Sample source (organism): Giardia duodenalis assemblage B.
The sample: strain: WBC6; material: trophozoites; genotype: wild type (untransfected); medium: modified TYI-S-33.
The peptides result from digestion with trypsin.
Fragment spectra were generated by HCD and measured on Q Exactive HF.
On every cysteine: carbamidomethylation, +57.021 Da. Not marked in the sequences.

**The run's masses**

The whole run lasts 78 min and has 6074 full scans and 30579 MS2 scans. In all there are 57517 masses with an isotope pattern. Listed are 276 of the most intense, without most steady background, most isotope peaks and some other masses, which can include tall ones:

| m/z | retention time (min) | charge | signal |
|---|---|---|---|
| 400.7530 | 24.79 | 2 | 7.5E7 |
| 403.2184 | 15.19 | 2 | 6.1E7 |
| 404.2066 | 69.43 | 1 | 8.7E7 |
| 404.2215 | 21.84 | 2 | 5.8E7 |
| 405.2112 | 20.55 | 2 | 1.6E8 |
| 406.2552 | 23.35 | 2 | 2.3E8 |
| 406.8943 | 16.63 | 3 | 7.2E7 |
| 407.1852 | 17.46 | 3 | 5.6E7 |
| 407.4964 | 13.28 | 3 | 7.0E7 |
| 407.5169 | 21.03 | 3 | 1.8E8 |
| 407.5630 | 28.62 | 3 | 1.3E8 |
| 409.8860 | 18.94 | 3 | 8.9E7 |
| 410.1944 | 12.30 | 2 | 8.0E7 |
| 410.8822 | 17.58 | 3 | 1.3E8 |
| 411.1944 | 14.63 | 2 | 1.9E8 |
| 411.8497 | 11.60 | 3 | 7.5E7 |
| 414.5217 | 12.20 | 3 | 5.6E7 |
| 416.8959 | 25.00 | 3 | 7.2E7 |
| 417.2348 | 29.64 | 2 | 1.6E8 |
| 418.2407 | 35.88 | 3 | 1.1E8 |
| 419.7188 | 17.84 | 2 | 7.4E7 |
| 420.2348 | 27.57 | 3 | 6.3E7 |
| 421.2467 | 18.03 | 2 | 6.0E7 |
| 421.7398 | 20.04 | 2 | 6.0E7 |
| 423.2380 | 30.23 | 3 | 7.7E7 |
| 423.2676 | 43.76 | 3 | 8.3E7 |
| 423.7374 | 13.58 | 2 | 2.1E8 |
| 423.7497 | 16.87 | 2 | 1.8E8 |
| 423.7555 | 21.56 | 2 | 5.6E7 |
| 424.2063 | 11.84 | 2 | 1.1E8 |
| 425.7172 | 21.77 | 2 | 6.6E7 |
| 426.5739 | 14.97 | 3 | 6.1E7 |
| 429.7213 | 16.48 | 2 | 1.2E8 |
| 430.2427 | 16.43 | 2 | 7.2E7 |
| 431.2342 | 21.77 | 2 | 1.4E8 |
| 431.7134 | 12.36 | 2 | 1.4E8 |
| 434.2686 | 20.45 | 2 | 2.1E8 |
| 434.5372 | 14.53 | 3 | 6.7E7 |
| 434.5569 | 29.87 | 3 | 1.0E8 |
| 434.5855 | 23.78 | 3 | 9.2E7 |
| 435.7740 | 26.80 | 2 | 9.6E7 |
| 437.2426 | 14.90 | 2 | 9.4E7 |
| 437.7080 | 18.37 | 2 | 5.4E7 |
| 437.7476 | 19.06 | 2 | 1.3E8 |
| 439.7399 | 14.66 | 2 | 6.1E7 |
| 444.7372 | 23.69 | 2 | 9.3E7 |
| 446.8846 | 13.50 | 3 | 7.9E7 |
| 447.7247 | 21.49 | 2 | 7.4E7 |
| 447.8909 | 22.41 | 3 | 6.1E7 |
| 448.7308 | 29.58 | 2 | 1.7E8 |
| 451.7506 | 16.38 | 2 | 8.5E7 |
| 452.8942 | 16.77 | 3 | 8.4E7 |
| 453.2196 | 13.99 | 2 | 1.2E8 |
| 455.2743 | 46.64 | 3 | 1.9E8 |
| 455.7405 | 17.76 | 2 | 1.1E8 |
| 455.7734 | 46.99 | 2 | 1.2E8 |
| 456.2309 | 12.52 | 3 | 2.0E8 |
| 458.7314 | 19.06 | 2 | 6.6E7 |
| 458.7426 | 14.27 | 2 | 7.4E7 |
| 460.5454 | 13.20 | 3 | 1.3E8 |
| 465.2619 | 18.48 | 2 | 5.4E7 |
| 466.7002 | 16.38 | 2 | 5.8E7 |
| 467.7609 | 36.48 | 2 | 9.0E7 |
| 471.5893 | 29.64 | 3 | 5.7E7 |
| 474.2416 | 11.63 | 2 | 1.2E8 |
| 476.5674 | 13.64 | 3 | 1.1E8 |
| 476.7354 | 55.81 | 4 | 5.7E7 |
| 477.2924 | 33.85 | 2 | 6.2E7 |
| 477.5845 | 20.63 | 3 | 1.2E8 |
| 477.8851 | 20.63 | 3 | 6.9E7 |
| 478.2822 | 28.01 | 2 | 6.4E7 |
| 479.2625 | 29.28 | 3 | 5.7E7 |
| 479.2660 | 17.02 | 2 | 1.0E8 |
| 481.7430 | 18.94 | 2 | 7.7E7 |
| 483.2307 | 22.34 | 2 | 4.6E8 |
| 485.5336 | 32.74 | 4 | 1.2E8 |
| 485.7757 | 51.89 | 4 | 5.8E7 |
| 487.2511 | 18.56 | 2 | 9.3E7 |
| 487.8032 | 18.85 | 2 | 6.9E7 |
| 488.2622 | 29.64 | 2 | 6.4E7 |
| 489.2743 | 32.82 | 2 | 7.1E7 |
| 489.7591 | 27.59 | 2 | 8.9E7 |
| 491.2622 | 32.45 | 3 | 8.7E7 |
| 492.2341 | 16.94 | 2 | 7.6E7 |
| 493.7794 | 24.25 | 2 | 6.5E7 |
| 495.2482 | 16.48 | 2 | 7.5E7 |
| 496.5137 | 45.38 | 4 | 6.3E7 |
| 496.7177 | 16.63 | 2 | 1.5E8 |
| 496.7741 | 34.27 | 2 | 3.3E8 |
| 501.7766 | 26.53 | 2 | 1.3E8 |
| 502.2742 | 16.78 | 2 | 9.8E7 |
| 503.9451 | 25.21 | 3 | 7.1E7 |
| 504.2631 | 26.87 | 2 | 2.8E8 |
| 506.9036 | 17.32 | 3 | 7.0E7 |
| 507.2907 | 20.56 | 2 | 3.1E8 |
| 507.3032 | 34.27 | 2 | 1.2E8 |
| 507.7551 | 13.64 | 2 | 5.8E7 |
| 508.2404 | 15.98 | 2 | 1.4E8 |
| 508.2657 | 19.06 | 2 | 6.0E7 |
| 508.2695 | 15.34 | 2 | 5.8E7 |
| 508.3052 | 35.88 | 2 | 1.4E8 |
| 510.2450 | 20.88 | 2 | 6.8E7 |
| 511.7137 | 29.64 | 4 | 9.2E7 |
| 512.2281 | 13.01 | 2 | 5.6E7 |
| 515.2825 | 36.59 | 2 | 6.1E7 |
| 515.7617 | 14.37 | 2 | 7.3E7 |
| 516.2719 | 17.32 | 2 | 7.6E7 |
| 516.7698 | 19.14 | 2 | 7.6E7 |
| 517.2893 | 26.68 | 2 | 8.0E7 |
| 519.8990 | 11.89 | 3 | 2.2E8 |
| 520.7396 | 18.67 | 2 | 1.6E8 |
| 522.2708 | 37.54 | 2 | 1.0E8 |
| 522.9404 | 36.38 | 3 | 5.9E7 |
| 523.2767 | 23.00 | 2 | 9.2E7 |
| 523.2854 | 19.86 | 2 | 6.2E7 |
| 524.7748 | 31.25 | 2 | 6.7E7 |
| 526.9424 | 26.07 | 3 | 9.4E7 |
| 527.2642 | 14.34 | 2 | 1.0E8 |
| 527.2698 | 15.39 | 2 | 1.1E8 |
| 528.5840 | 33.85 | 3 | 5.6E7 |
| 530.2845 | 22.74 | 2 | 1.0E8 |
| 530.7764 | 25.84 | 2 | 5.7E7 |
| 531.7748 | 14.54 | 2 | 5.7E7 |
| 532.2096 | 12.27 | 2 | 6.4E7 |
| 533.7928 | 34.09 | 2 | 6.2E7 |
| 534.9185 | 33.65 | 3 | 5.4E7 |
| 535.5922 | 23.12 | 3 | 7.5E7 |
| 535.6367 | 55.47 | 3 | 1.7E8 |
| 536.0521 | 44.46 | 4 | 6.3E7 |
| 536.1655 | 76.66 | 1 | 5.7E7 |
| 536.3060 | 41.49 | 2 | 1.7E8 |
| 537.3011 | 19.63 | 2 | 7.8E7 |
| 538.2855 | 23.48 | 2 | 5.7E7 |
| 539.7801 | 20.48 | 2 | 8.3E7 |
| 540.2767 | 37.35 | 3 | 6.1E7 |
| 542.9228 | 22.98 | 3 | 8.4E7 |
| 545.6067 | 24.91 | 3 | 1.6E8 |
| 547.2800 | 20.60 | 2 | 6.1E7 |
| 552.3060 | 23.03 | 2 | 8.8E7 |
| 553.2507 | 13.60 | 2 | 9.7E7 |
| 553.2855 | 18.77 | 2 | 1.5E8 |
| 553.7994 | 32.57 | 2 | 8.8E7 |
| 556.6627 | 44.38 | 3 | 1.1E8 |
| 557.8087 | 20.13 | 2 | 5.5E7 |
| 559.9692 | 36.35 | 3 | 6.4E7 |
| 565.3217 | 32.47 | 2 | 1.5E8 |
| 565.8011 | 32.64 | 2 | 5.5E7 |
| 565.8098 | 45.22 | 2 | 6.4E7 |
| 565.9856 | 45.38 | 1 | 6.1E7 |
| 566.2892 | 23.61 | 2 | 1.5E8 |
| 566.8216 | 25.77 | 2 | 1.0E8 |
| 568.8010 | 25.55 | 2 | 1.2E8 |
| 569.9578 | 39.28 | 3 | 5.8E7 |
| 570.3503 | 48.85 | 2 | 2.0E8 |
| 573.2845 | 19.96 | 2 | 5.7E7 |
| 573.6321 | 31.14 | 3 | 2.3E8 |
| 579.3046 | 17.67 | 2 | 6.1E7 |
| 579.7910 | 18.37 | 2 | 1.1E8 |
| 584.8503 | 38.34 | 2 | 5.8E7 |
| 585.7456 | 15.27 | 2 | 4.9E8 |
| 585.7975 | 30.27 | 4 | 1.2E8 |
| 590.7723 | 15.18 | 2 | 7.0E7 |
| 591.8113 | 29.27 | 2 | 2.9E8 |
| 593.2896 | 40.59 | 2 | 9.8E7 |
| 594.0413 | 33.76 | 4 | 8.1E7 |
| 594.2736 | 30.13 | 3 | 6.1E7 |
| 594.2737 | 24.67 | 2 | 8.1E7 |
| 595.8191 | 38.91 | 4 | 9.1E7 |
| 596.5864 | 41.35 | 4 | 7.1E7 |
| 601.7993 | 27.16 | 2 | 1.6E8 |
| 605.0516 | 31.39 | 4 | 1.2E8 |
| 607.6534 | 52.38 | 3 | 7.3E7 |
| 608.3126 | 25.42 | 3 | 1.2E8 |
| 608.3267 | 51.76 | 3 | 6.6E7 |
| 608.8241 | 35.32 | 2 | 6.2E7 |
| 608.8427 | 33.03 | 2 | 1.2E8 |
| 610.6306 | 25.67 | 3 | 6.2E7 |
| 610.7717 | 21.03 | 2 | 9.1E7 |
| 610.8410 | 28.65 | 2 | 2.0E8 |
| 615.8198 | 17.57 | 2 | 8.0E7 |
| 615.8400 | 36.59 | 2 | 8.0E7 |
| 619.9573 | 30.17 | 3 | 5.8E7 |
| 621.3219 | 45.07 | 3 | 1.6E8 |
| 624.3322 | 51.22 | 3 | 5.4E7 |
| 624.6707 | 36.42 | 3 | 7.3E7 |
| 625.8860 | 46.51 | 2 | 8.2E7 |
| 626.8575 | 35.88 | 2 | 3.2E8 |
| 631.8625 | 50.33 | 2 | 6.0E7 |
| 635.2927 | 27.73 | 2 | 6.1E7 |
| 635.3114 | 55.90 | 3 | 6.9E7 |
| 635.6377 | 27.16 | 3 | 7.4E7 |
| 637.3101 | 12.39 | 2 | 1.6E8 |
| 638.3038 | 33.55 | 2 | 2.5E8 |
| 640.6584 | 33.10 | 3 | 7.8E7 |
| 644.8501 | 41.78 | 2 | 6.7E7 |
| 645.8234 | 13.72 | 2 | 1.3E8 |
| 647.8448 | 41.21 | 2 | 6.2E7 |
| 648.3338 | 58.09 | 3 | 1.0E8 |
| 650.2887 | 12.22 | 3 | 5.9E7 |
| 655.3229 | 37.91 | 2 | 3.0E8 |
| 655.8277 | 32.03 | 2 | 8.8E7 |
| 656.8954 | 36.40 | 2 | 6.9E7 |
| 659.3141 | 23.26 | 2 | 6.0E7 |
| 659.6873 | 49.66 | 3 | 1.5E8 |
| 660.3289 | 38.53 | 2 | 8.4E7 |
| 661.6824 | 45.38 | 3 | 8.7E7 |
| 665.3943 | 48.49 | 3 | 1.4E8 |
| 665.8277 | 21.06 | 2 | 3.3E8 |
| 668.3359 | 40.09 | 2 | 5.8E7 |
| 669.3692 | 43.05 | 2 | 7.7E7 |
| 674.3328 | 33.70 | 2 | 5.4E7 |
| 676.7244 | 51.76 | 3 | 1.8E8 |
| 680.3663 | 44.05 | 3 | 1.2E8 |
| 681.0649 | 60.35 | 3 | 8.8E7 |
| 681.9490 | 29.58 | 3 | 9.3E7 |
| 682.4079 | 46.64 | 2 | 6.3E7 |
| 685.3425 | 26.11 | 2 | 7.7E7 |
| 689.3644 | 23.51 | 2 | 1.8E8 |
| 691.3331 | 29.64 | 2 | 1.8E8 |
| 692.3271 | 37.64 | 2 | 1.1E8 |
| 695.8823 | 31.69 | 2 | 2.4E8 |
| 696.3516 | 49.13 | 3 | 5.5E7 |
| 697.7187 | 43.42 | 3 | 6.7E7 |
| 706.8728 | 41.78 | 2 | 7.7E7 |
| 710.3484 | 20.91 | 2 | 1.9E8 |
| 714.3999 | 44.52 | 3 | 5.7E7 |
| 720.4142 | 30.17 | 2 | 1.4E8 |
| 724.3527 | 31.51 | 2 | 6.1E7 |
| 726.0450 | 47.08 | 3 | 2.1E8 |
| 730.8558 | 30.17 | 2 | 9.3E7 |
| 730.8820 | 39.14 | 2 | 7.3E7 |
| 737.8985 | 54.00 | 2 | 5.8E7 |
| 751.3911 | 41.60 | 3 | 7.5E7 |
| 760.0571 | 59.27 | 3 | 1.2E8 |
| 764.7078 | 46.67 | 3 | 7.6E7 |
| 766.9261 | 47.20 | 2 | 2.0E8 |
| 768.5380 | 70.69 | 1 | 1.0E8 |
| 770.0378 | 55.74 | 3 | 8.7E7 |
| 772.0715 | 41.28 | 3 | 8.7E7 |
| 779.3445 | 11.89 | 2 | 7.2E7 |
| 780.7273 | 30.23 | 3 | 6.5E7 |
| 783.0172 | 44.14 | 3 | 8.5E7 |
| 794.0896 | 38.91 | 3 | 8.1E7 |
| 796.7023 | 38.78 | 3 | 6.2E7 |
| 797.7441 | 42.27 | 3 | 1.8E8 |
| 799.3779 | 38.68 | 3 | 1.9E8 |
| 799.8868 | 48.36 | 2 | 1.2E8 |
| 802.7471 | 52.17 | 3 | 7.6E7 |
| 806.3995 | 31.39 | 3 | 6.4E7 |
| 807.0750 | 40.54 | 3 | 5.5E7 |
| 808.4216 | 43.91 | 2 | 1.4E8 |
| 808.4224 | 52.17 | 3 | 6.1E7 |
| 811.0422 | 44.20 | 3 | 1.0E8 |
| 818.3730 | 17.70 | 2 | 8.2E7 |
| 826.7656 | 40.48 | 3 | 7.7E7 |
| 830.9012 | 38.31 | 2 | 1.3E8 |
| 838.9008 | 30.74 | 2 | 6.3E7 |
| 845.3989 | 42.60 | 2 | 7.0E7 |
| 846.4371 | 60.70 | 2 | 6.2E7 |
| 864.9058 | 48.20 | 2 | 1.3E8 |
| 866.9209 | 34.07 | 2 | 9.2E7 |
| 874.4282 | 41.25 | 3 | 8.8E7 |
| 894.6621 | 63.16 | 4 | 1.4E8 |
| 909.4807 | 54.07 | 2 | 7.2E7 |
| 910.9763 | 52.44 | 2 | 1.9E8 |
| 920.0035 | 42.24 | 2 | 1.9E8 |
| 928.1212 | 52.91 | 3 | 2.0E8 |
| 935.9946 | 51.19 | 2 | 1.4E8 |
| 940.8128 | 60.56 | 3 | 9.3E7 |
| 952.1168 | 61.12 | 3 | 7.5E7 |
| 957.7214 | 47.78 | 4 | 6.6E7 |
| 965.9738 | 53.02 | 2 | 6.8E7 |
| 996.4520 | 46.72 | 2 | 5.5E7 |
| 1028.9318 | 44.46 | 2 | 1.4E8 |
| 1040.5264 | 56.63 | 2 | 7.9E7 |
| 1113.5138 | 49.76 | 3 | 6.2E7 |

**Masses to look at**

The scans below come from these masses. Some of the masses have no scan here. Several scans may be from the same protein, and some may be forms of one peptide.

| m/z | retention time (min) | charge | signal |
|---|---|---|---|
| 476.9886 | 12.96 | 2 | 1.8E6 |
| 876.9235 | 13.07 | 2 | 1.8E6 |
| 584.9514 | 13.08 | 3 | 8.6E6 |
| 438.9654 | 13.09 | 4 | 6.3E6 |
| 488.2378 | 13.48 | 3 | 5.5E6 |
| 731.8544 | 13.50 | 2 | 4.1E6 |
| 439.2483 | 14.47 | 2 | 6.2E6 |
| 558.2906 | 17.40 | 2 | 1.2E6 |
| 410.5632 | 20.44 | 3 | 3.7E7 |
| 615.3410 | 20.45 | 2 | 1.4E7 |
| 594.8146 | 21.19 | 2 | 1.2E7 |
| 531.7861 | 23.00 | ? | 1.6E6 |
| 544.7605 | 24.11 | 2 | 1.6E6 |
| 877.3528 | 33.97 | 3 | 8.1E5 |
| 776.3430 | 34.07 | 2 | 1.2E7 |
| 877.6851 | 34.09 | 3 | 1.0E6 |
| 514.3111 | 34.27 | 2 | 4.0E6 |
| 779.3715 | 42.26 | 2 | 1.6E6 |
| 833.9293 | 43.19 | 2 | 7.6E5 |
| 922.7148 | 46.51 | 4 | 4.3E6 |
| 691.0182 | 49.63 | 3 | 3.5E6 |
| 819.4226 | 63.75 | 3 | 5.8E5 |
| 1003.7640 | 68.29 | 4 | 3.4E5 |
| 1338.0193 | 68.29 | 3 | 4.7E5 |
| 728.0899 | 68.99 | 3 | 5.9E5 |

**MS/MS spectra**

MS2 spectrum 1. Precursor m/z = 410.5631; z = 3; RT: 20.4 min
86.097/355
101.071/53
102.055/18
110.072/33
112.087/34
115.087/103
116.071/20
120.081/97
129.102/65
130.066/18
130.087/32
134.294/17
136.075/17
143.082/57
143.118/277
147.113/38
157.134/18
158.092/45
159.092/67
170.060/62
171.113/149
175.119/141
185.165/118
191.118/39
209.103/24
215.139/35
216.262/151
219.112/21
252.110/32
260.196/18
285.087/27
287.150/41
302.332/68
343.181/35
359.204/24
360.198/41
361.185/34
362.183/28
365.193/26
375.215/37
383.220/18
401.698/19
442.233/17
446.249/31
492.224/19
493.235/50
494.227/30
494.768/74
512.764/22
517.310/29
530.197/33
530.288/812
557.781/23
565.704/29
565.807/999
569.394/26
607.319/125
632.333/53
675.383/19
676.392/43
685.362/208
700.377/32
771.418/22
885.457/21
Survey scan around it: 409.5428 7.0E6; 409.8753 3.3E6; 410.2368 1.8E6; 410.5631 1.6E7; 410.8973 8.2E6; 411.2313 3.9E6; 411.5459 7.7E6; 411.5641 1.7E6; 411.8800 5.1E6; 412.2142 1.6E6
Candidate sequences:
  VAAFRPVENAR - 0.99
Fragment assignments:
175.12: y1
360.20: y3
685.36: y6
343.18: y6^2
494.77: y8^2
530.29: y9^2
565.81: y10^2
171.11: b2
158.09: y1-17
143.12: a2
115.09: AA-28 internal
143.08: AA internal
191.12: AF-28 internal
219.11: AF internal
375.22: AFR internal
446.25: AAFR internal
102.06: immonium E
112.09: immonium R-17
120.08: immonium F

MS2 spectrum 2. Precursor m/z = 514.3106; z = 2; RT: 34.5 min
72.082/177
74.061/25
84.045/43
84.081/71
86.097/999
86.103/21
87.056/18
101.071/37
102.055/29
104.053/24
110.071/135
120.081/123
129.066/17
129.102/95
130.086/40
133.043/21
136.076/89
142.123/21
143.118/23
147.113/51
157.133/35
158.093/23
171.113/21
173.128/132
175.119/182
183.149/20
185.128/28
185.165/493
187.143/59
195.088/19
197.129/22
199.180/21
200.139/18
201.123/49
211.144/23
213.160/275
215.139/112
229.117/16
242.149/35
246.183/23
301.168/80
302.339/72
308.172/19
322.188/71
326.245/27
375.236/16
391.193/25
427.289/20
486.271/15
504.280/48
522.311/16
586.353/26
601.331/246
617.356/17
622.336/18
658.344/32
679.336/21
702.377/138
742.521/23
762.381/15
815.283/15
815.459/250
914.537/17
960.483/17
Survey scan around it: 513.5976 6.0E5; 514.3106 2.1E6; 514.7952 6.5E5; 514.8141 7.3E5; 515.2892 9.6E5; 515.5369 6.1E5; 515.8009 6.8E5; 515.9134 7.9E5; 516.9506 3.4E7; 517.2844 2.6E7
Candidate sequences:
  LVITPLTDR - 0.70
  LVLTPLTDR - 0.30
These differ only by I and L, which have the same mass.
Fragment assignments, assuming the first:
175.12: y1
391.19: y3
504.28: y4
601.33: y5
301.17: y5^2
702.38: y6
815.46: y7
914.54: y8
213.16: b2
326.25: b3
427.29: b4
158.09: y1-17
486.27: y4-18
185.17: a2
183.15: PL-28 internal
187.14: IT-28 internal
197.13: IT-18 internal
211.14: PL internal
215.14: IT internal
72.08: immonium V
74.06: immonium T
86.10: immonium L/I

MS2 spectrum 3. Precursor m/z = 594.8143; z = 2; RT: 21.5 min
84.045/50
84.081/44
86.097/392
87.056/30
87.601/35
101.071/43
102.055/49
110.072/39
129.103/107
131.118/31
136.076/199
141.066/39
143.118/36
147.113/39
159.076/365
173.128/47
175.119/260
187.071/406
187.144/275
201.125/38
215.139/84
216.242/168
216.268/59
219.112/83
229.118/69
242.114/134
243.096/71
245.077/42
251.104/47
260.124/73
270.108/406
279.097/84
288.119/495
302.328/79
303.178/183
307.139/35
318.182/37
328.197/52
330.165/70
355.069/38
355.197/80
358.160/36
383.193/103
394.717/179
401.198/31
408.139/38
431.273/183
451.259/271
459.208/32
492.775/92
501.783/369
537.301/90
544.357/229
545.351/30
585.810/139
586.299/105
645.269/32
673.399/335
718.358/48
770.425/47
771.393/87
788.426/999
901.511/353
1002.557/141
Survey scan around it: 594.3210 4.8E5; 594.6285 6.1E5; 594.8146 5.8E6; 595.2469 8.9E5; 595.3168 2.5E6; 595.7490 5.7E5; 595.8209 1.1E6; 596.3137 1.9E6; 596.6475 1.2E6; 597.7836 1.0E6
Candidate sequences:
  DATIDELKQR - 0.99
Fragment assignments:
175.12: y1
303.18: y2
431.27: y3
544.36: y4
673.40: y5
788.43: y6
394.72: y6^2
901.51: y7
451.26: y7^2
1002.56: y8
501.78: y8^2
537.30: y9^2
187.07: b2
288.12: b3
645.27: b6
328.20: y5-18^2
771.39: y6-17
492.78: y8-18^2
270.11: b3-18
383.19: b4-18
159.08: a2
260.12: a3
585.81: parent-18^2
586.30: parent-17^2
187.14: TI-28 internal
201.13: ID-28 internal
215.14: TI internal
229.12: ID internal
245.08: DE internal
330.17: TID internal
358.16: IDE internal
459.21: TIDE internal
84.05: immonium E-18
84.08: immonium K-17
86.10: immonium L/I
101.07: immonium Q
102.06: immonium E

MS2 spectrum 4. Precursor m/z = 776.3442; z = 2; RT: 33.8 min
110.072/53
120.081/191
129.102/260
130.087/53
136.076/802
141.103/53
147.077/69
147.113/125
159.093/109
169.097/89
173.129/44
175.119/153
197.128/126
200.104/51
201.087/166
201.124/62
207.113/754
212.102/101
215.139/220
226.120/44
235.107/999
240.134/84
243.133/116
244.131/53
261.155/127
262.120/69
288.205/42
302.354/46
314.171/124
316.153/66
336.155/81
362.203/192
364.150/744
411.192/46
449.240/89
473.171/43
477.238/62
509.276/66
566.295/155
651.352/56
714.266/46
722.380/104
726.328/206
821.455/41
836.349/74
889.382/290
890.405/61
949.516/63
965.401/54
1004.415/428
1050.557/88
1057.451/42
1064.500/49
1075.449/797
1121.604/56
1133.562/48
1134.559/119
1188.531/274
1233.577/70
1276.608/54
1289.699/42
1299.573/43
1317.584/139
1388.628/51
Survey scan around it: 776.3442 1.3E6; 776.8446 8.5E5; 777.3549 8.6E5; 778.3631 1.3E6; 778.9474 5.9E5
Candidate sequences:
  YAEIADYCGFTNK - 0.99
Fragment assignments:
147.11: y1
261.16: y2
362.20: y3
509.28: y4
566.30: y5
726.33: y6
889.38: y7
1004.42: y8
1075.45: y9
1188.53: y10
1317.58: y11
1388.63: y12
235.11: b2
364.15: b3
477.24: b4
129.10: y1-18
130.09: y1-17
244.13: y2-17
1057.45: y9-18
1299.57: y11-18
207.11: a2
336.16: a3
449.24: a4
201.09: AE internal
215.14: EI-28 internal
243.13: EI internal
314.17: AEI internal
120.08: immonium F
136.08: immonium Y

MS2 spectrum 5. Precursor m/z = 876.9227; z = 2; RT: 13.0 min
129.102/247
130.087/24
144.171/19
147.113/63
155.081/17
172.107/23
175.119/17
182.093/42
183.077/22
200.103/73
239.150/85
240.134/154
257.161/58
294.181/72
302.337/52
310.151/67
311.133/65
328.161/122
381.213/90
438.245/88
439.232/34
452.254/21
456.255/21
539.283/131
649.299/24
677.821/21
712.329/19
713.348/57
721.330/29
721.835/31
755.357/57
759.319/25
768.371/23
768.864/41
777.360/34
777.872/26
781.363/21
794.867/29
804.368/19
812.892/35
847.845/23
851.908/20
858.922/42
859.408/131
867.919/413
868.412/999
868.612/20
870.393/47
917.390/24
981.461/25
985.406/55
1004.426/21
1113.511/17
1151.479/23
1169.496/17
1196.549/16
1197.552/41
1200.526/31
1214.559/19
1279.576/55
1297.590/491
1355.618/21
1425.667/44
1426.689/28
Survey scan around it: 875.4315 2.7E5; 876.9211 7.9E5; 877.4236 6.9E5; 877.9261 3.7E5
Candidate sequences:
  QAQKPSKDDTDSASFK - 0.99
Fragment assignments:
147.11: y1
294.18: y2
381.21: y3
452.25: y4
539.28: y5
755.36: y7
870.39: y8
985.41: y9
1113.51: y10
1200.53: y11
1297.59: y12
649.30: y12^2
1425.67: y13
713.35: y13^2
812.89: y15^2
200.10: b2
328.16: b3
456.26: b4
1214.56: b11
129.10: y1-18
130.09: y1-17
1279.58: y12-18
768.37: y14-18^2
768.86: y14-17^2
182.09: b2-18
183.08: b2-17
310.15: b3-18
311.13: b3-17
438.25: b4-18
439.23: b4-17
981.46: b9-17
1196.55: b11-18
1197.55: b11-17
1355.62: b13-17
677.82: b13-18^2
721.33: b14-18^2
794.87: b15-18^2
172.11: a2
867.92: parent-18^2
868.41: parent-17^2
257.16: QK internal
721.84: b14-18^2 isotope

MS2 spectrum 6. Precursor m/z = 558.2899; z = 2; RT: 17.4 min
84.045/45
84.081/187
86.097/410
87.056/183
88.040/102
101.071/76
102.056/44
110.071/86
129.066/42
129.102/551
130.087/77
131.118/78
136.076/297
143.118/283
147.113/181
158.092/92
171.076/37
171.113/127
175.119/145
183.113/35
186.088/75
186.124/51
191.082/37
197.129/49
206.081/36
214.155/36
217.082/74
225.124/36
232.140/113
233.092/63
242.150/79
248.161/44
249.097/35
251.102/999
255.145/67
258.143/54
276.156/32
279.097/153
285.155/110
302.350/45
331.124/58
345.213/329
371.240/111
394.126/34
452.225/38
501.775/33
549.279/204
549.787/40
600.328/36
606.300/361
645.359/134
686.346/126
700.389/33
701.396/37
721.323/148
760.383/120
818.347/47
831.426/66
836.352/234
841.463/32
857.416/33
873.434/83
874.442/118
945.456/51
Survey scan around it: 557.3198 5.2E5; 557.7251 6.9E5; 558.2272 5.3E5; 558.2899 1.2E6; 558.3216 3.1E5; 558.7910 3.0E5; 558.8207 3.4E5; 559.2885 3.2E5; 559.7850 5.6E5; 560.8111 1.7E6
Candidate sequences:
  GLNADGGSVPTK - 0.99
Fragment assignments:
147.11: y1
248.16: y2
345.21: y3
645.36: y7
760.38: y8
831.43: y9
945.46: y10
171.11: b2
285.16: b3
129.10: y1-18
130.09: y1-17
143.12: a2
549.28: parent-18^2
84.08: immonium K-17
86.10: immonium L/I
87.06: immonium N
88.04: immonium D
Likely interfering peptide: DYDDGPGYGR (2+, m/z 557.72): y1 175.12, y2 232.14, b2 279.10, b3 394.13, y4 452.23, y6 606.30, y7 721.32, y8 836.35

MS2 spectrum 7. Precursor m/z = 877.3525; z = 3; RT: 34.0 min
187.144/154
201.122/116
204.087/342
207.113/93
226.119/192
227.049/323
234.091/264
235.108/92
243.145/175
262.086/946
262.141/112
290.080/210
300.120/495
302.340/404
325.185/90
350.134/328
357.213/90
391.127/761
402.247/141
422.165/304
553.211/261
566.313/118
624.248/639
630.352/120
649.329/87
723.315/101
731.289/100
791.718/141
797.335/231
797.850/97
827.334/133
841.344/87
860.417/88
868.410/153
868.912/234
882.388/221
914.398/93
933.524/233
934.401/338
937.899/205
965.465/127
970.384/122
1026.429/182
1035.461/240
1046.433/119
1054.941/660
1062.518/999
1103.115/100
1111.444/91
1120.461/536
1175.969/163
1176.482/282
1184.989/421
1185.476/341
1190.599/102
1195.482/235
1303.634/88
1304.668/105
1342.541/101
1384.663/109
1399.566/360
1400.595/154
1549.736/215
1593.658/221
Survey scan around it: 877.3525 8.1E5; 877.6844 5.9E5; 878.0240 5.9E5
Candidate sequences:
  TCEMGCQGIGHGFCTGPGVAMCDK - 0.99
Fragment assignments:
262.14: y2
422.17: y3
553.21: y4
624.25: y5
723.32: y6
934.40: y9
1035.46: y10
1195.48: y11
1342.54: y12
1399.57: y13
1593.66: y15
797.34: y15^2
882.39: y17^2
1026.43: y19^2
1054.94: y20^2
1120.46: y21^2
1184.99: y22^2
262.09: b2
391.13: b3
937.90: y18-17^2
1046.43: y20-17^2
1111.44: y21-18^2
1176.48: y22-17^2
1175.97: b22-18^2
234.09: a2
290.08: CE internal
325.19: PGVA internal
Likely interfering peptide: SFDVNKPGYDIDNIR (2+, m/z 876.93): b2 235.11, b3 350.13, y3 402.25, y5 630.35, y8 965.47, y9 1062.52

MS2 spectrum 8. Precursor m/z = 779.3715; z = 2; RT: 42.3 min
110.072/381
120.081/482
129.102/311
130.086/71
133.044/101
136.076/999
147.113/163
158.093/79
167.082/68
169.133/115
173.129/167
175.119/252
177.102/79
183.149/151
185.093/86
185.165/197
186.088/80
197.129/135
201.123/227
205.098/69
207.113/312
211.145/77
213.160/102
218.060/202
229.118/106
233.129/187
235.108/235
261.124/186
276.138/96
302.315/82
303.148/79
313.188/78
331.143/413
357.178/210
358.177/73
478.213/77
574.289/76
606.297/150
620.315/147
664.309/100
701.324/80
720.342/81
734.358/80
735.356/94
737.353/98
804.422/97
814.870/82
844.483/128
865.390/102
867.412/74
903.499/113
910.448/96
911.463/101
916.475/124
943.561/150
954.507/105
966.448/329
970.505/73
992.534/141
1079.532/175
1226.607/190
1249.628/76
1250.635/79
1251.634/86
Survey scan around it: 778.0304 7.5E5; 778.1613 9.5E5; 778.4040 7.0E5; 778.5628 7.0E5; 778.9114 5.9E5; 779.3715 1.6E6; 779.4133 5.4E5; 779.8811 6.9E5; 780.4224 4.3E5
Candidate sequences:
  CGIFITMNPGYAGR picked at isotope +1 - 0.99
Fragment assignments:
175.12: y1
620.32: y6
734.36: y7
966.45: y9
1079.53: y10
1226.61: y11
218.06: b2
331.14: b3
478.21: b4
158.09: y1-17
133.04: a1
303.15: a3
120.08: immonium F
136.08: immonium Y
735.36: y7 isotope

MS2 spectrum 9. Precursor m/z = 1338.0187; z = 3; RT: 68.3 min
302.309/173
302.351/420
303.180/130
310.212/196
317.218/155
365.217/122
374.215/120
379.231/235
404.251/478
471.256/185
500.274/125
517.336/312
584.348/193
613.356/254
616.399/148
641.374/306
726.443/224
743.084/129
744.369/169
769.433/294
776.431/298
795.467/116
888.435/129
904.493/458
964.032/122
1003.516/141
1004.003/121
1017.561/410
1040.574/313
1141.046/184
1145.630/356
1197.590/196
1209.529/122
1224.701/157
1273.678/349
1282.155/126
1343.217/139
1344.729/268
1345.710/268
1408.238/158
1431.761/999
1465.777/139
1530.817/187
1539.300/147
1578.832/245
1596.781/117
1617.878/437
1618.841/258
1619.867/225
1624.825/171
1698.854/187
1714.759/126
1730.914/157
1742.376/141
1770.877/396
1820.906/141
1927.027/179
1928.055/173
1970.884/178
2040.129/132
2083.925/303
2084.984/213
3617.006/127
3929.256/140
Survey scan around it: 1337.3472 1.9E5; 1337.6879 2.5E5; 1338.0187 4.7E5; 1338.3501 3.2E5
Candidate sequences:
  GIAQTGSFGDFDEFN[+0.9840]RIDLPVLSVSAQQIQCVLSAVK picked at isotope +1 - 0.85
Fragment assignments:
317.22: y3
404.25: y4
517.34: y5
616.40: y6
776.43: y7
904.49: y8
1017.56: y9
1145.63: y10
1273.68: y11
1344.73: y12
1431.76: y13
1530.82: y14
1617.88: y15
1730.91: y16
964.03: y18^2
2040.13: y19
1408.24: y25^2
1465.78: y26^2
1539.30: y27^2
1698.85: y30^2
1742.38: y31^2
1770.88: y32^2
471.26: b5
2084.98: b19
1141.05: b21^2
1197.59: b22^2
744.37: b8-18
310.21: LPV internal

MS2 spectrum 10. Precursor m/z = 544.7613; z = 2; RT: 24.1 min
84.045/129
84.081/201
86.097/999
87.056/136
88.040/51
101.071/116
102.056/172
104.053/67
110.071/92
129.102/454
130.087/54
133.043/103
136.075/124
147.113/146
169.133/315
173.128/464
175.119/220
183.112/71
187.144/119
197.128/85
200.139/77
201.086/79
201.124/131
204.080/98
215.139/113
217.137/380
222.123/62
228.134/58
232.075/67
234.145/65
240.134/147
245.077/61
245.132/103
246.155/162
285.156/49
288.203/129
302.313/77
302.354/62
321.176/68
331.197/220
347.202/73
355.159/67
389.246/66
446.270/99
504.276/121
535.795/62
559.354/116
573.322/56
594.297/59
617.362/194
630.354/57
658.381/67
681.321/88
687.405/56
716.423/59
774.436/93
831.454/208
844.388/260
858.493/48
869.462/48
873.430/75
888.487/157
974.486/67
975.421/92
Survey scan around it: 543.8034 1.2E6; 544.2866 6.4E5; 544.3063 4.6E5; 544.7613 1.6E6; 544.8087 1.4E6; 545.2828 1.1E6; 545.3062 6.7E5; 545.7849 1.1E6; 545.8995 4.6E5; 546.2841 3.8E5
Candidate sequences:
  IMYSCLSSK - 0.99
Fragment assignments:
147.11: y1
234.15: y2
321.18: y3
594.30: y5
681.32: y6
844.39: y7
975.42: y8
245.13: b2
129.10: y1-18
130.09: y1-17
217.14: a2
84.08: immonium K-17
86.10: immonium L/I
104.05: immonium M
133.04: immonium C(cam)
136.08: immonium Y
Likely interfering peptide: SLNSQLVTAR (2+, m/z 544.81): y1 175.12, b2 201.12, y2 246.16, y3 347.20, y4 446.27, y5 559.35, y8 888.49

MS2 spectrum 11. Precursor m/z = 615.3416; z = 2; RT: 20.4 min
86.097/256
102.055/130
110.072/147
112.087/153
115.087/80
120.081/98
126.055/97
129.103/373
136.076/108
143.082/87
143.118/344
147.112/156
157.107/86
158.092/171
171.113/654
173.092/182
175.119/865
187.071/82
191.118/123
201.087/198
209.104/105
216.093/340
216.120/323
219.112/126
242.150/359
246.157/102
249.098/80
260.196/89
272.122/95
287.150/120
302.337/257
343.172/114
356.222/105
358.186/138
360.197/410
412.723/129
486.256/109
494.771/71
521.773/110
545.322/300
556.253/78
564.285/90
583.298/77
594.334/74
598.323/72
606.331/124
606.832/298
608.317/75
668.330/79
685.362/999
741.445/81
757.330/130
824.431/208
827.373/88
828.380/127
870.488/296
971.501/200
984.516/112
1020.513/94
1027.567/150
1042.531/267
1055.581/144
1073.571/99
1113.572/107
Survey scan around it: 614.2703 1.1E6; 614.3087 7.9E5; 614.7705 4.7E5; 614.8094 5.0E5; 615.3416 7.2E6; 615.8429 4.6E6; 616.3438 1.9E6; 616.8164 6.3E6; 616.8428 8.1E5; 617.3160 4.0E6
The same neutral mass as scan 1, in a different charge state and at about the same time. Recurring here: that scan's b2, y1, y3, y6 and y8^2.
Candidate sequences:
  VAAFRPVENAR - 0.99
Fragment assignments:
175.12: y1
246.16: y2
360.20: y3
685.36: y6
494.77: y8^2
171.11: b2
242.15: b3
545.32: b5
741.45: b7
870.49: b8
984.52: b9
1055.58: b10
157.11: y1-18
158.09: y1-17
343.17: y3-17
668.33: y6-17
824.43: y7-17
412.72: y7-17^2
971.50: y8-17
486.26: y8-17^2
1042.53: y9-17
521.77: y9-17^2
1113.57: y10-17
143.12: a2
1027.57: a10
606.33: parent-18^2
606.83: parent-17^2
115.09: AA-28 internal
143.08: AA internal
191.12: AF-28 internal
219.11: AF internal
102.06: immonium E
112.09: immonium R-17
120.08: immonium F

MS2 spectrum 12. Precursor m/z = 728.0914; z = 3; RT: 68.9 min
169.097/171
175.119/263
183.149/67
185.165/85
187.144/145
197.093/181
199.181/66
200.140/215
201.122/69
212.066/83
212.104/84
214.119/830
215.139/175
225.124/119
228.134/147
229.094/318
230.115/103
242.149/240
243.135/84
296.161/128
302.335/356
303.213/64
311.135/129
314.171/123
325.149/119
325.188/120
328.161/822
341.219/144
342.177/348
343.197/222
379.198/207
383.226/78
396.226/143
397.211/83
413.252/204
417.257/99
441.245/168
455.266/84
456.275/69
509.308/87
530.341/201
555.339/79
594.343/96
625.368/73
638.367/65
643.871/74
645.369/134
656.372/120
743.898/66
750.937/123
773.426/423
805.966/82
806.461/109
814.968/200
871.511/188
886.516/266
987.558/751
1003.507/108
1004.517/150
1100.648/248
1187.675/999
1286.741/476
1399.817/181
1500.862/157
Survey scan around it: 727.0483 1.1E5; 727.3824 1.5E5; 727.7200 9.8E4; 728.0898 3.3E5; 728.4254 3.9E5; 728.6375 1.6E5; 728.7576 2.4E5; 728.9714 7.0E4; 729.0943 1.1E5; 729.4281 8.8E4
Candidate sequences:
  VNNLLQTLVSITLQDLNKR - 0.99
Fragment assignments:
175.12: y1
303.21: y2
417.26: y3
530.34: y4
645.37: y5
773.43: y6
886.52: y7
987.56: y8
1100.65: y9
1187.68: y10
594.34: y10^2
1286.74: y11
643.87: y11^2
1399.82: y12
1500.86: y13
750.94: y13^2
814.97: y14^2
871.51: y15^2
214.12: b2
328.16: b3
441.25: b4
805.97: y14-18^2
806.46: y14-17^2
197.09: b2-17
311.14: b3-17
413.25: a4
187.14: TL-28 internal
200.14: NL-28 internal
201.12: SI internal
212.10: QT-18 internal
215.14: TL internal
228.13: NL internal
229.09: NN internal
230.12: QT internal
242.15: LQ internal
325.19: LQT-18 internal
341.22: NLL internal
342.18: NNL internal
343.20: LQT internal

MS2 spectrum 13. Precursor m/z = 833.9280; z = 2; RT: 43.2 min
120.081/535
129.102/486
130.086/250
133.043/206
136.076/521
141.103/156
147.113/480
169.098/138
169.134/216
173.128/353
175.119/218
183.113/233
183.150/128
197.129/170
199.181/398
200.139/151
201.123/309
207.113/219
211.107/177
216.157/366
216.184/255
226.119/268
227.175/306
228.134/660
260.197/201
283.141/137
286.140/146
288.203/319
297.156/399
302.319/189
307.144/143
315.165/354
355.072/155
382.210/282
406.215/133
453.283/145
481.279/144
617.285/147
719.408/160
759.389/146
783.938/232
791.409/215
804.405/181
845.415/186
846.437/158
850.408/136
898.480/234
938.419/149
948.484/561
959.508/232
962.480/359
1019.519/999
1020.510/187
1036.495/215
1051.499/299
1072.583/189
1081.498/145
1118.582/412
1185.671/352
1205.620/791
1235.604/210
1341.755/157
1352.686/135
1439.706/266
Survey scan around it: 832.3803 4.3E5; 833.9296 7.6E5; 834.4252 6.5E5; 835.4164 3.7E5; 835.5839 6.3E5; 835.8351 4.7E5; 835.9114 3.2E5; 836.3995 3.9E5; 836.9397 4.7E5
Candidate sequences:
  LNSFSVANDSMQLIK - 0.99
Fragment assignments:
147.11: y1
260.20: y2
719.41: y6
948.48: y8
1019.52: y9
1118.58: y10
1205.62: y11
1352.69: y12
1439.71: y13
228.13: b2
315.17: b3
129.10: y1-18
130.09: y1-17
211.11: b2-17
297.16: b3-18
200.14: a2
120.08: immonium F

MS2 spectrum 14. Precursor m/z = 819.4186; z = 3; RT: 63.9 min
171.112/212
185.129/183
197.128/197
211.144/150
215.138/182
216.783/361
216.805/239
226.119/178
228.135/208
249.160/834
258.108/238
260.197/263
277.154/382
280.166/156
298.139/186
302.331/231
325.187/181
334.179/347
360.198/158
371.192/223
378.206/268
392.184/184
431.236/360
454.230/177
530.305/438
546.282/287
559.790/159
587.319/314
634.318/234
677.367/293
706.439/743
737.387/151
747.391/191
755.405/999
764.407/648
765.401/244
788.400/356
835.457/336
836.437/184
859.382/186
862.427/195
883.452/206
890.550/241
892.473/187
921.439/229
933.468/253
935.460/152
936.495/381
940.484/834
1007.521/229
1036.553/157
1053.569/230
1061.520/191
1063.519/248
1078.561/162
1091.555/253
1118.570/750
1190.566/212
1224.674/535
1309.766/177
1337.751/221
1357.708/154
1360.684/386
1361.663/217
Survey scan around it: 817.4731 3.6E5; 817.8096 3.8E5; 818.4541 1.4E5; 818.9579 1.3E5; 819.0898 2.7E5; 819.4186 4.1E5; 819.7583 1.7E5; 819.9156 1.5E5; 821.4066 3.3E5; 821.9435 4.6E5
Candidate sequences:
  CYITLAQAIGM[+15.9949]YLGGAPAGPAGTGK picked at isotope +2 - 0.85
Fragment assignments:
587.32: y7
755.41: y9
378.21: y9^2
940.48: y12
1053.57: y13
765.40: y24^3
1091.56: b10
737.39: y9-18

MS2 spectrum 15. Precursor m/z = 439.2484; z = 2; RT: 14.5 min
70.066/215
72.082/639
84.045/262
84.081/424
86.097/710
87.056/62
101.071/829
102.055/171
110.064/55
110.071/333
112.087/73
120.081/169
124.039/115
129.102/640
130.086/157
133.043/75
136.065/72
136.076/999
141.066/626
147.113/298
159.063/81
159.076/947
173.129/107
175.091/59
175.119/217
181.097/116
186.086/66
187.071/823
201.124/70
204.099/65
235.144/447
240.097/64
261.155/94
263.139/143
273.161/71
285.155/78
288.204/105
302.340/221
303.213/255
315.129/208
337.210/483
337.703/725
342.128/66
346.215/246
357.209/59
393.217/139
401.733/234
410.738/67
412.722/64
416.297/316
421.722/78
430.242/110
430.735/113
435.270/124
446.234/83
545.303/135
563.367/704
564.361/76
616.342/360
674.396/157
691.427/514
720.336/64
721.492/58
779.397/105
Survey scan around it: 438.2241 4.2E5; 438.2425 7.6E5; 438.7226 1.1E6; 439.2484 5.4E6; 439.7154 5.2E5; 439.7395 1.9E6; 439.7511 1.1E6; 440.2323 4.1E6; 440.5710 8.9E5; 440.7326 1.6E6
Candidate sequences:
  GEQFIRK - 0.99
Fragment assignments:
147.11: y1
303.21: y2
416.30: y3
563.37: y4
691.43: y5
346.22: y5^2
410.74: y6^2
187.07: b2
315.13: b3
129.10: y1-18
130.09: y1-17
674.40: y5-17
337.70: y5-17^2
401.73: y6-18^2
159.08: a2
430.24: parent-18^2
430.74: parent-17^2
84.05: immonium E-18
84.08: immonium K-17
86.10: immonium L/I
101.07: immonium Q
102.06: immonium E
112.09: immonium R-17
120.08: immonium F

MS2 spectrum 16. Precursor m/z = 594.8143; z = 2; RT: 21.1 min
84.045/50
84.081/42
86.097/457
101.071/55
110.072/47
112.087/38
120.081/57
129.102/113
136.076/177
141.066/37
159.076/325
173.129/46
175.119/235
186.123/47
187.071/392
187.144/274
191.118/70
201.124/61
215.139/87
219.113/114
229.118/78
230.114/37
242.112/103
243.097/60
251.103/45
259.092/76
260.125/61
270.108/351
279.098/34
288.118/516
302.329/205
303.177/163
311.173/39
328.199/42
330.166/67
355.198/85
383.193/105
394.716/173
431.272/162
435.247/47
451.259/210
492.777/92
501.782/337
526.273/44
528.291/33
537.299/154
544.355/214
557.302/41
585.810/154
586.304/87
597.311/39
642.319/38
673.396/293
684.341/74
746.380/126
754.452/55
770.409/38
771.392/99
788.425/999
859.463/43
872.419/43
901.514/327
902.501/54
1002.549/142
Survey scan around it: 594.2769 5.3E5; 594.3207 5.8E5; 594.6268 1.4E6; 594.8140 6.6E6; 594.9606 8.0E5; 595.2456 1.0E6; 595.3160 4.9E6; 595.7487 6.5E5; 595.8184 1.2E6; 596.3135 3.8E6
The same precursor as scan 3 and at about the same time. The peaks in common include scan 3's y5, y6, y6^2, y7, y7^2, y8, y8^2 and y9^2.
Candidate sequences:
  DATIDELKQR - 0.99
Fragment assignments:
175.12: y1
303.18: y2
431.27: y3
544.36: y4
673.40: y5
788.43: y6
394.72: y6^2
901.51: y7
451.26: y7^2
1002.55: y8
501.78: y8^2
537.30: y9^2
187.07: b2
288.12: b3
328.20: y5-18^2
770.41: y6-18
771.39: y6-17
492.78: y8-18^2
528.29: y9-18^2
270.11: b3-18
383.19: b4-18
159.08: a2
260.13: a3
585.81: parent-18^2
586.30: parent-17^2
187.14: TI-28 internal
201.12: ID-28 internal
215.14: TI internal
229.12: ID internal
330.17: TID internal
84.05: immonium E-18
84.08: immonium K-17
86.10: immonium L/I
101.07: immonium Q
112.09: immonium R-17
Likely interfering peptide: LGTSIYSSTTSSAGNAHK (3+, m/z 594.63): y5 526.27, y6 597.31, y7 684.34, y9 872.42

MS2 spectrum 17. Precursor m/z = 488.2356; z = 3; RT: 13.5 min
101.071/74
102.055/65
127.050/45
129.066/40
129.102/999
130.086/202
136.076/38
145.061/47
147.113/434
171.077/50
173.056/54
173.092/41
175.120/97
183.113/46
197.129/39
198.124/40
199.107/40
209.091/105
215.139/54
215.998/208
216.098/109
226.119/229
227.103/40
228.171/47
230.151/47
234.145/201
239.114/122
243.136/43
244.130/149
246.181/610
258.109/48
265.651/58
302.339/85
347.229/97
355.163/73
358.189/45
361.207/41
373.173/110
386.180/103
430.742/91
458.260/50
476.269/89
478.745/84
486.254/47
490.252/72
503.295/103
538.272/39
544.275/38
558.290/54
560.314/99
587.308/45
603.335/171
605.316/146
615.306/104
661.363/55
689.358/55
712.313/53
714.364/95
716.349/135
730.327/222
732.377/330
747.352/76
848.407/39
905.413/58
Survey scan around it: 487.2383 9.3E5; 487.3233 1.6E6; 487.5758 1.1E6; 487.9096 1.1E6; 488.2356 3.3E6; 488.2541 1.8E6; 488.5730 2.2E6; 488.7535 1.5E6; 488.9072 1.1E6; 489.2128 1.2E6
Candidate sequences:
  TKADAAGDQEELSK - 0.90
Fragment assignments:
147.11: y1
234.15: y2
347.23: y3
476.27: y4
605.32: y5
848.41: y7
905.41: y8
230.15: b2
244.13: b5^2
558.29: b6
615.31: b7
730.33: b8
129.10: y1-18
130.09: y1-17
458.26: y4-18
587.31: y5-18
716.35: y6-17
358.19: y6-18^2
712.31: b8-18
258.11: ADA internal
101.07: immonium Q
102.06: immonium E
Likely interfering peptide: DKEIEDVK (2+, m/z 488.25): y2 246.18, y3 361.21, b3 373.17, b4 486.25, y4 490.25, y5 603.34, y6 732.38

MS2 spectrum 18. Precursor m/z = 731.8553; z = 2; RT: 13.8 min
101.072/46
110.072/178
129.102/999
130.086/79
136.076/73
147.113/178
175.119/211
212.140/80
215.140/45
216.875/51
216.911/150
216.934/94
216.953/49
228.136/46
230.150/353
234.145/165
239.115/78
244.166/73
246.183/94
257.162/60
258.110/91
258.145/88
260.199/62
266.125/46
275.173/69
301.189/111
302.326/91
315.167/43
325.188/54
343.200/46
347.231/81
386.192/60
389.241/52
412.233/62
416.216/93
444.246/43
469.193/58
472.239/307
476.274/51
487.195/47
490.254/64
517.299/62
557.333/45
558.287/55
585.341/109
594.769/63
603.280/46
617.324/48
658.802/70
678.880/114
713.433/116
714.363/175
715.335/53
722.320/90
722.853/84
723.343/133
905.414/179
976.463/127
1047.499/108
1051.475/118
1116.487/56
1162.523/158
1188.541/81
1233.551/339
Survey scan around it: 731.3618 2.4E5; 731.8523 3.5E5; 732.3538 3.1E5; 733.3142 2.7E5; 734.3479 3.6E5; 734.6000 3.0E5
The same neutral mass as scan 17, in a different charge state and at about the same time. The peaks in common include scan 17's b2, b6, y1, y2, y3, y4 and y8.
Candidate sequences:
  TKADAAGDQEELSK - 0.99
Fragment assignments:
147.11: y1
234.15: y2
347.23: y3
476.27: y4
905.41: y8
976.46: y9
1047.50: y10
1162.52: y11
1233.55: y12
230.15: b2
301.19: b3
416.22: b4
558.29: b6
1116.49: b11
658.80: b13^2
129.10: y1-18
130.09: y1-17
212.14: b2-18
722.85: parent-18^2
723.34: parent-17^2
258.11: ADA internal
315.17: KAD internal
101.07: immonium Q

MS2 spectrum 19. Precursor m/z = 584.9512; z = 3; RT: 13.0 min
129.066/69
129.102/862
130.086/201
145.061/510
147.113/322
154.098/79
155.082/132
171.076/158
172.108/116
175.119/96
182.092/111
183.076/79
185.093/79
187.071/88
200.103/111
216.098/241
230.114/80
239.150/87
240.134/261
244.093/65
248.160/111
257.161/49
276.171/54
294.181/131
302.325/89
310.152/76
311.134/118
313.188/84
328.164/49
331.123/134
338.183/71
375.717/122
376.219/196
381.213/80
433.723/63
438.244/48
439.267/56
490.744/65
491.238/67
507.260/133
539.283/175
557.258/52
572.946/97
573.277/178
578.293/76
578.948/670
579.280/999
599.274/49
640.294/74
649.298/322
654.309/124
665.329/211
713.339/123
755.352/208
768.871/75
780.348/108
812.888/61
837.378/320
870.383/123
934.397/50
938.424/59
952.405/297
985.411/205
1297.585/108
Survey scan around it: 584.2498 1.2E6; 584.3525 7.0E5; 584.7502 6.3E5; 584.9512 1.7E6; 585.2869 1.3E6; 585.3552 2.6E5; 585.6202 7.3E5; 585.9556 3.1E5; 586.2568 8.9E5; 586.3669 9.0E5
The same neutral mass as scan 5, at another charge and at about the same time. Shared peaks include that scan's y5, y7, y8, y9, y12, y12^2, y13^2 and y15^2.
Candidate sequences:
  QAQKPSKDDTDSASFK - 0.99
Fragment assignments:
147.11: y1
294.18: y2
381.21: y3
539.28: y5
654.31: y6
755.35: y7
870.38: y8
985.41: y9
557.26: y10^2
1297.59: y12
649.30: y12^2
713.34: y13^2
812.89: y15^2
200.10: b2
328.16: b3
129.10: y1-18
130.09: y1-17
276.17: y2-18
640.29: y12-18^2
182.09: b2-18
183.08: b2-17
310.15: b3-18
311.13: b3-17
438.24: b4-18
375.72: b7-18^2
433.72: b8-17^2
490.74: b9-18^2
491.24: b9-17^2
599.27: b11-17^2
172.11: a2
578.95: parent-18^3
579.28: parent-17^3
185.09: PS internal
257.16: QK internal
313.19: KPS internal

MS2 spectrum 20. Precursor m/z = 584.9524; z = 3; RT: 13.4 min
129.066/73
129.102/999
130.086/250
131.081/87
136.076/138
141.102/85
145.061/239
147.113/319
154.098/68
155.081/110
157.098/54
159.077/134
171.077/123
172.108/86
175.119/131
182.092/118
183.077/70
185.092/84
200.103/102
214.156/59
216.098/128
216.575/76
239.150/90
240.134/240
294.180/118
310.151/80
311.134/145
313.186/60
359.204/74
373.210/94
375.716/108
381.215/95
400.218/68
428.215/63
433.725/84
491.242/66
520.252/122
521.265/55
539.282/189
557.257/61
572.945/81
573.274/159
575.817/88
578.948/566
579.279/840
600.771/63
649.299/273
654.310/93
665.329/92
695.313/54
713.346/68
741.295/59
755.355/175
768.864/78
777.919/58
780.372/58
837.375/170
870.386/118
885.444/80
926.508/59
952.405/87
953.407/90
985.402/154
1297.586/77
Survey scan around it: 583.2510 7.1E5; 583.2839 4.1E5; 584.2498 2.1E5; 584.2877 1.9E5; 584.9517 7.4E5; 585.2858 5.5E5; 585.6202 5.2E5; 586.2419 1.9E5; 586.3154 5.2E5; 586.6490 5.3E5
Same precursor as scan 19 and at about the same time. The peaks in common include that scan's y6, y7, y8, y9, y10^2, y12, y12^2 and y13^2.
Candidate sequences:
  QAQKPSKDDTDSASFK - 0.99
Fragment assignments:
147.11: y1
294.18: y2
381.22: y3
539.28: y5
654.31: y6
755.36: y7
870.39: y8
985.40: y9
557.26: y10^2
600.77: y11^2
1297.59: y12
649.30: y12^2
713.35: y13^2
200.10: b2
129.10: y1-18
130.09: y1-17
521.27: y5-18
768.86: y14-17^2
182.09: b2-18
183.08: b2-17
310.15: b3-18
311.13: b3-17
375.72: b7-18^2
433.73: b8-17^2
491.24: b9-17^2
172.11: a2
578.95: parent-18^3
579.28: parent-17^3
131.08: SA-28 internal
157.10: PS-28 internal
159.08: SA internal
185.09: PS internal
313.19: KPS internal
428.22: PSKD internal

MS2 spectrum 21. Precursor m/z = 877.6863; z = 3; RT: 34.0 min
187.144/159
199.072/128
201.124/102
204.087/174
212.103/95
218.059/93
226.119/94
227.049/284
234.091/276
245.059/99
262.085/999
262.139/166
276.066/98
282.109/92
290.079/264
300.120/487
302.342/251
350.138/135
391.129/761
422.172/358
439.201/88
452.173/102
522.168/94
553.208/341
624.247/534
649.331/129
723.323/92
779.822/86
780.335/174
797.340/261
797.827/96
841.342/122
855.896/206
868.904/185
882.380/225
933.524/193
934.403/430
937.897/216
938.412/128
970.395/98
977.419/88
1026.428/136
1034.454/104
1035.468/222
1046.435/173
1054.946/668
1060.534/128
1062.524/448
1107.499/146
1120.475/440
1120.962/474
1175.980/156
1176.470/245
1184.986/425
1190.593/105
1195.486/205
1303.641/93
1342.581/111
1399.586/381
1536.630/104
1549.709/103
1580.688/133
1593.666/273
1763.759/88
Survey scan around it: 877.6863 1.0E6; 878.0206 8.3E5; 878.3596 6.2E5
Candidate sequences:
  TCEMGCQGIGHGFCTGPGVAMCDK picked at isotope +1 - 0.99
Fragment assignments:
262.14: y2
422.17: y3
553.21: y4
624.25: y5
723.32: y6
780.34: y7
439.20: y8^2
934.40: y9
1035.47: y10
1195.49: y11
1342.58: y12
1399.59: y13
1536.63: y14
1593.67: y15
797.34: y15^2
1763.76: y17
882.38: y17^2
1026.43: y19^2
1054.95: y20^2
1120.48: y21^2
1184.99: y22^2
262.09: b2
391.13: b3
522.17: b4
937.90: y18-17^2
1046.44: y20-17^2
1175.98: y22-18^2
1176.47: y22-17^2
234.09: a2
212.10: GPG internal
218.06: GC internal
276.07: CD internal
290.08: CE internal

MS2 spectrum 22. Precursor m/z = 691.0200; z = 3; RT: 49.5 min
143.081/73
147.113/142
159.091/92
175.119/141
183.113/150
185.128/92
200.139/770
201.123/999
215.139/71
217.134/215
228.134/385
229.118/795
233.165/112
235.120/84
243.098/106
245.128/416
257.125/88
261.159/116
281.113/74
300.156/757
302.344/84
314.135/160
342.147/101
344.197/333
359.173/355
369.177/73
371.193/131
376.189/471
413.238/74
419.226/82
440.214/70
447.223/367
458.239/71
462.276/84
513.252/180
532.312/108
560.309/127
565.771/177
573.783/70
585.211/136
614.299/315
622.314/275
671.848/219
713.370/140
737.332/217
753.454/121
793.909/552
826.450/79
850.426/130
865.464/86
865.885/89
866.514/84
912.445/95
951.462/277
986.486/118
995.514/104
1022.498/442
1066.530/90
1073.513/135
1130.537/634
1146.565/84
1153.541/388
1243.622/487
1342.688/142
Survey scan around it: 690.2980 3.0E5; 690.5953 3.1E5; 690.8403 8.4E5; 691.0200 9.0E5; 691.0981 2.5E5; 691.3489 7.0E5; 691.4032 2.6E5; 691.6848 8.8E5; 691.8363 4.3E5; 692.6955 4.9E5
Candidate sequences:
  DLAANPFVIGSCLVTHGSGR - 0.99
Fragment assignments:
175.12: y1
376.19: y4
513.25: y5
614.30: y6
713.37: y7
826.45: y8
986.49: y9
1073.51: y10
1130.54: y11
565.77: y11^2
1243.62: y12
622.31: y12^2
1342.69: y13
671.85: y13^2
793.91: y15^2
229.12: b2
300.16: b3
371.19: b4
201.12: a2
143.08: AA internal
185.13: LA internal
217.13: PF-28 internal
245.13: PF internal
257.13: AAN internal
344.20: PFV internal
359.17: NPF internal
458.24: NPFV internal

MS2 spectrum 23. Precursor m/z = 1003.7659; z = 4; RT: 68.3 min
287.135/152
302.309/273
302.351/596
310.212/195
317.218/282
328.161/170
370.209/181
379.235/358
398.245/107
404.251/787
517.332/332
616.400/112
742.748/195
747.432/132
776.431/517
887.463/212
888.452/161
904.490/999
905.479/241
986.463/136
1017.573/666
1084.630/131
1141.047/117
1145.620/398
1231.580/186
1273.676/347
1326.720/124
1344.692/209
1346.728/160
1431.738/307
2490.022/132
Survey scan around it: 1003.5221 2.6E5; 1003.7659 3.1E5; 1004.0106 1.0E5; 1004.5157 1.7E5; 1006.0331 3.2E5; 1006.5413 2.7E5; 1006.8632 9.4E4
Candidate sequences:
  GIAQTGSFGDFDEFNRIDLPVLSVSAQQIQCVLSAVK picked at isotope +2 - 0.80
  GIAQTGSFGDFDEFN[+0.9840]RIDLPVLSVSAQQIQCVLSAVK picked at isotope +1 - 0.05
The 1 Da shift has two readings: isotope or deamidation.
Fragment assignments, assuming the first:
317.22: y3
404.25: y4
517.33: y5
616.40: y6
776.43: y7
904.49: y8
1017.57: y9
1145.62: y10
1273.68: y11
370.21: b4
887.46: y8-17
1326.72: y12-18
287.14: QTG internal
310.21: LPV internal
328.16: AQQ internal

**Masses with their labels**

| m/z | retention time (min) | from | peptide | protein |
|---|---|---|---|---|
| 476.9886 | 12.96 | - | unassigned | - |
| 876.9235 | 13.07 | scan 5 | QAQKPSKDDTDSASFK | - |
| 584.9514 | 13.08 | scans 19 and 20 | QAQKPSKDDTDSASFK | - |
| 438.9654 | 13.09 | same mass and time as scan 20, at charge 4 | QAQKPSKDDTDSASFK | - |
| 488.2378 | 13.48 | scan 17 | TKADAAGDQEELSK | - |
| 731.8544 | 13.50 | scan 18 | TKADAAGDQEELSK | - |
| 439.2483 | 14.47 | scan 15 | GEQFIRK | - |
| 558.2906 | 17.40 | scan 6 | GLNADGGSVPTK | - |
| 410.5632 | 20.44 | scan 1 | VAAFRPVENAR | - |
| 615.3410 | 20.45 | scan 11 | VAAFRPVENAR | - |
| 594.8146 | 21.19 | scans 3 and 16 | DATIDELKQR | - |
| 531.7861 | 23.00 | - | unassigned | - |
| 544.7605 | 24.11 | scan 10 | IMYSCLSSK | - |
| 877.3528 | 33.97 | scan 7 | TCEMGCQGIGHGFCTGPGVAMCDK | - |
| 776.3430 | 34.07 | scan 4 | YAEIADYCGFTNK | - |
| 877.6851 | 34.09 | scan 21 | TCEMGCQGIGHGFCTGPGVAMCDK picked at isotope +1 | - |
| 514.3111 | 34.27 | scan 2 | LVITPLTDR (I or L uncertain) | Dynein heavy chain (A0A132NY92) |
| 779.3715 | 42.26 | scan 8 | CGIFITMNPGYAGR picked at isotope +1 | Dynein heavy chain (A0A132NY92) |
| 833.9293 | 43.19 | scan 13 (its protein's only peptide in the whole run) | LNSFSVANDSMQLIK | Calmodulin-binding protein (A0A132NXV9) (rests on one peptide) |
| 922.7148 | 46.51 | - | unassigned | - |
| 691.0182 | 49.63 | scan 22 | DLAANPFVIGSCLVTHGSGR | - |
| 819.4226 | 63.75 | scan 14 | CYITLAQAIGM[+15.9949]YLGGAPAGPAGTGK picked at isotope +2 | Dynein heavy chain (A0A132NY92) |
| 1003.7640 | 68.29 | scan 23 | GIAQTGSFGDFDEFNRIDLPVLSVSAQQIQCVLSAVK picked at isotope +2 (uncertain) | Dynein heavy chain (A0A132NY92) |
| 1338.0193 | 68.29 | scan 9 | GIAQTGSFGDFDEFN[+0.9840]RIDLPVLSVSAQQIQCVLSAVK picked at isotope +1 | Dynein heavy chain (A0A132NY92) |
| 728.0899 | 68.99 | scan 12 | VNNLLQTLVSITLQDLNKR | Dynein heavy chain (A0A132NY92) |

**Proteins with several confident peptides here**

- Scans 2, 8, 9, 12, 14 and 23: 5 peptides of Dynein heavy chain (QR46_1326, A0A132NY92). These scans cover residues 2028-2046, 2118-2151, 2186-2222 and 2242-2255 of its 2298 residues.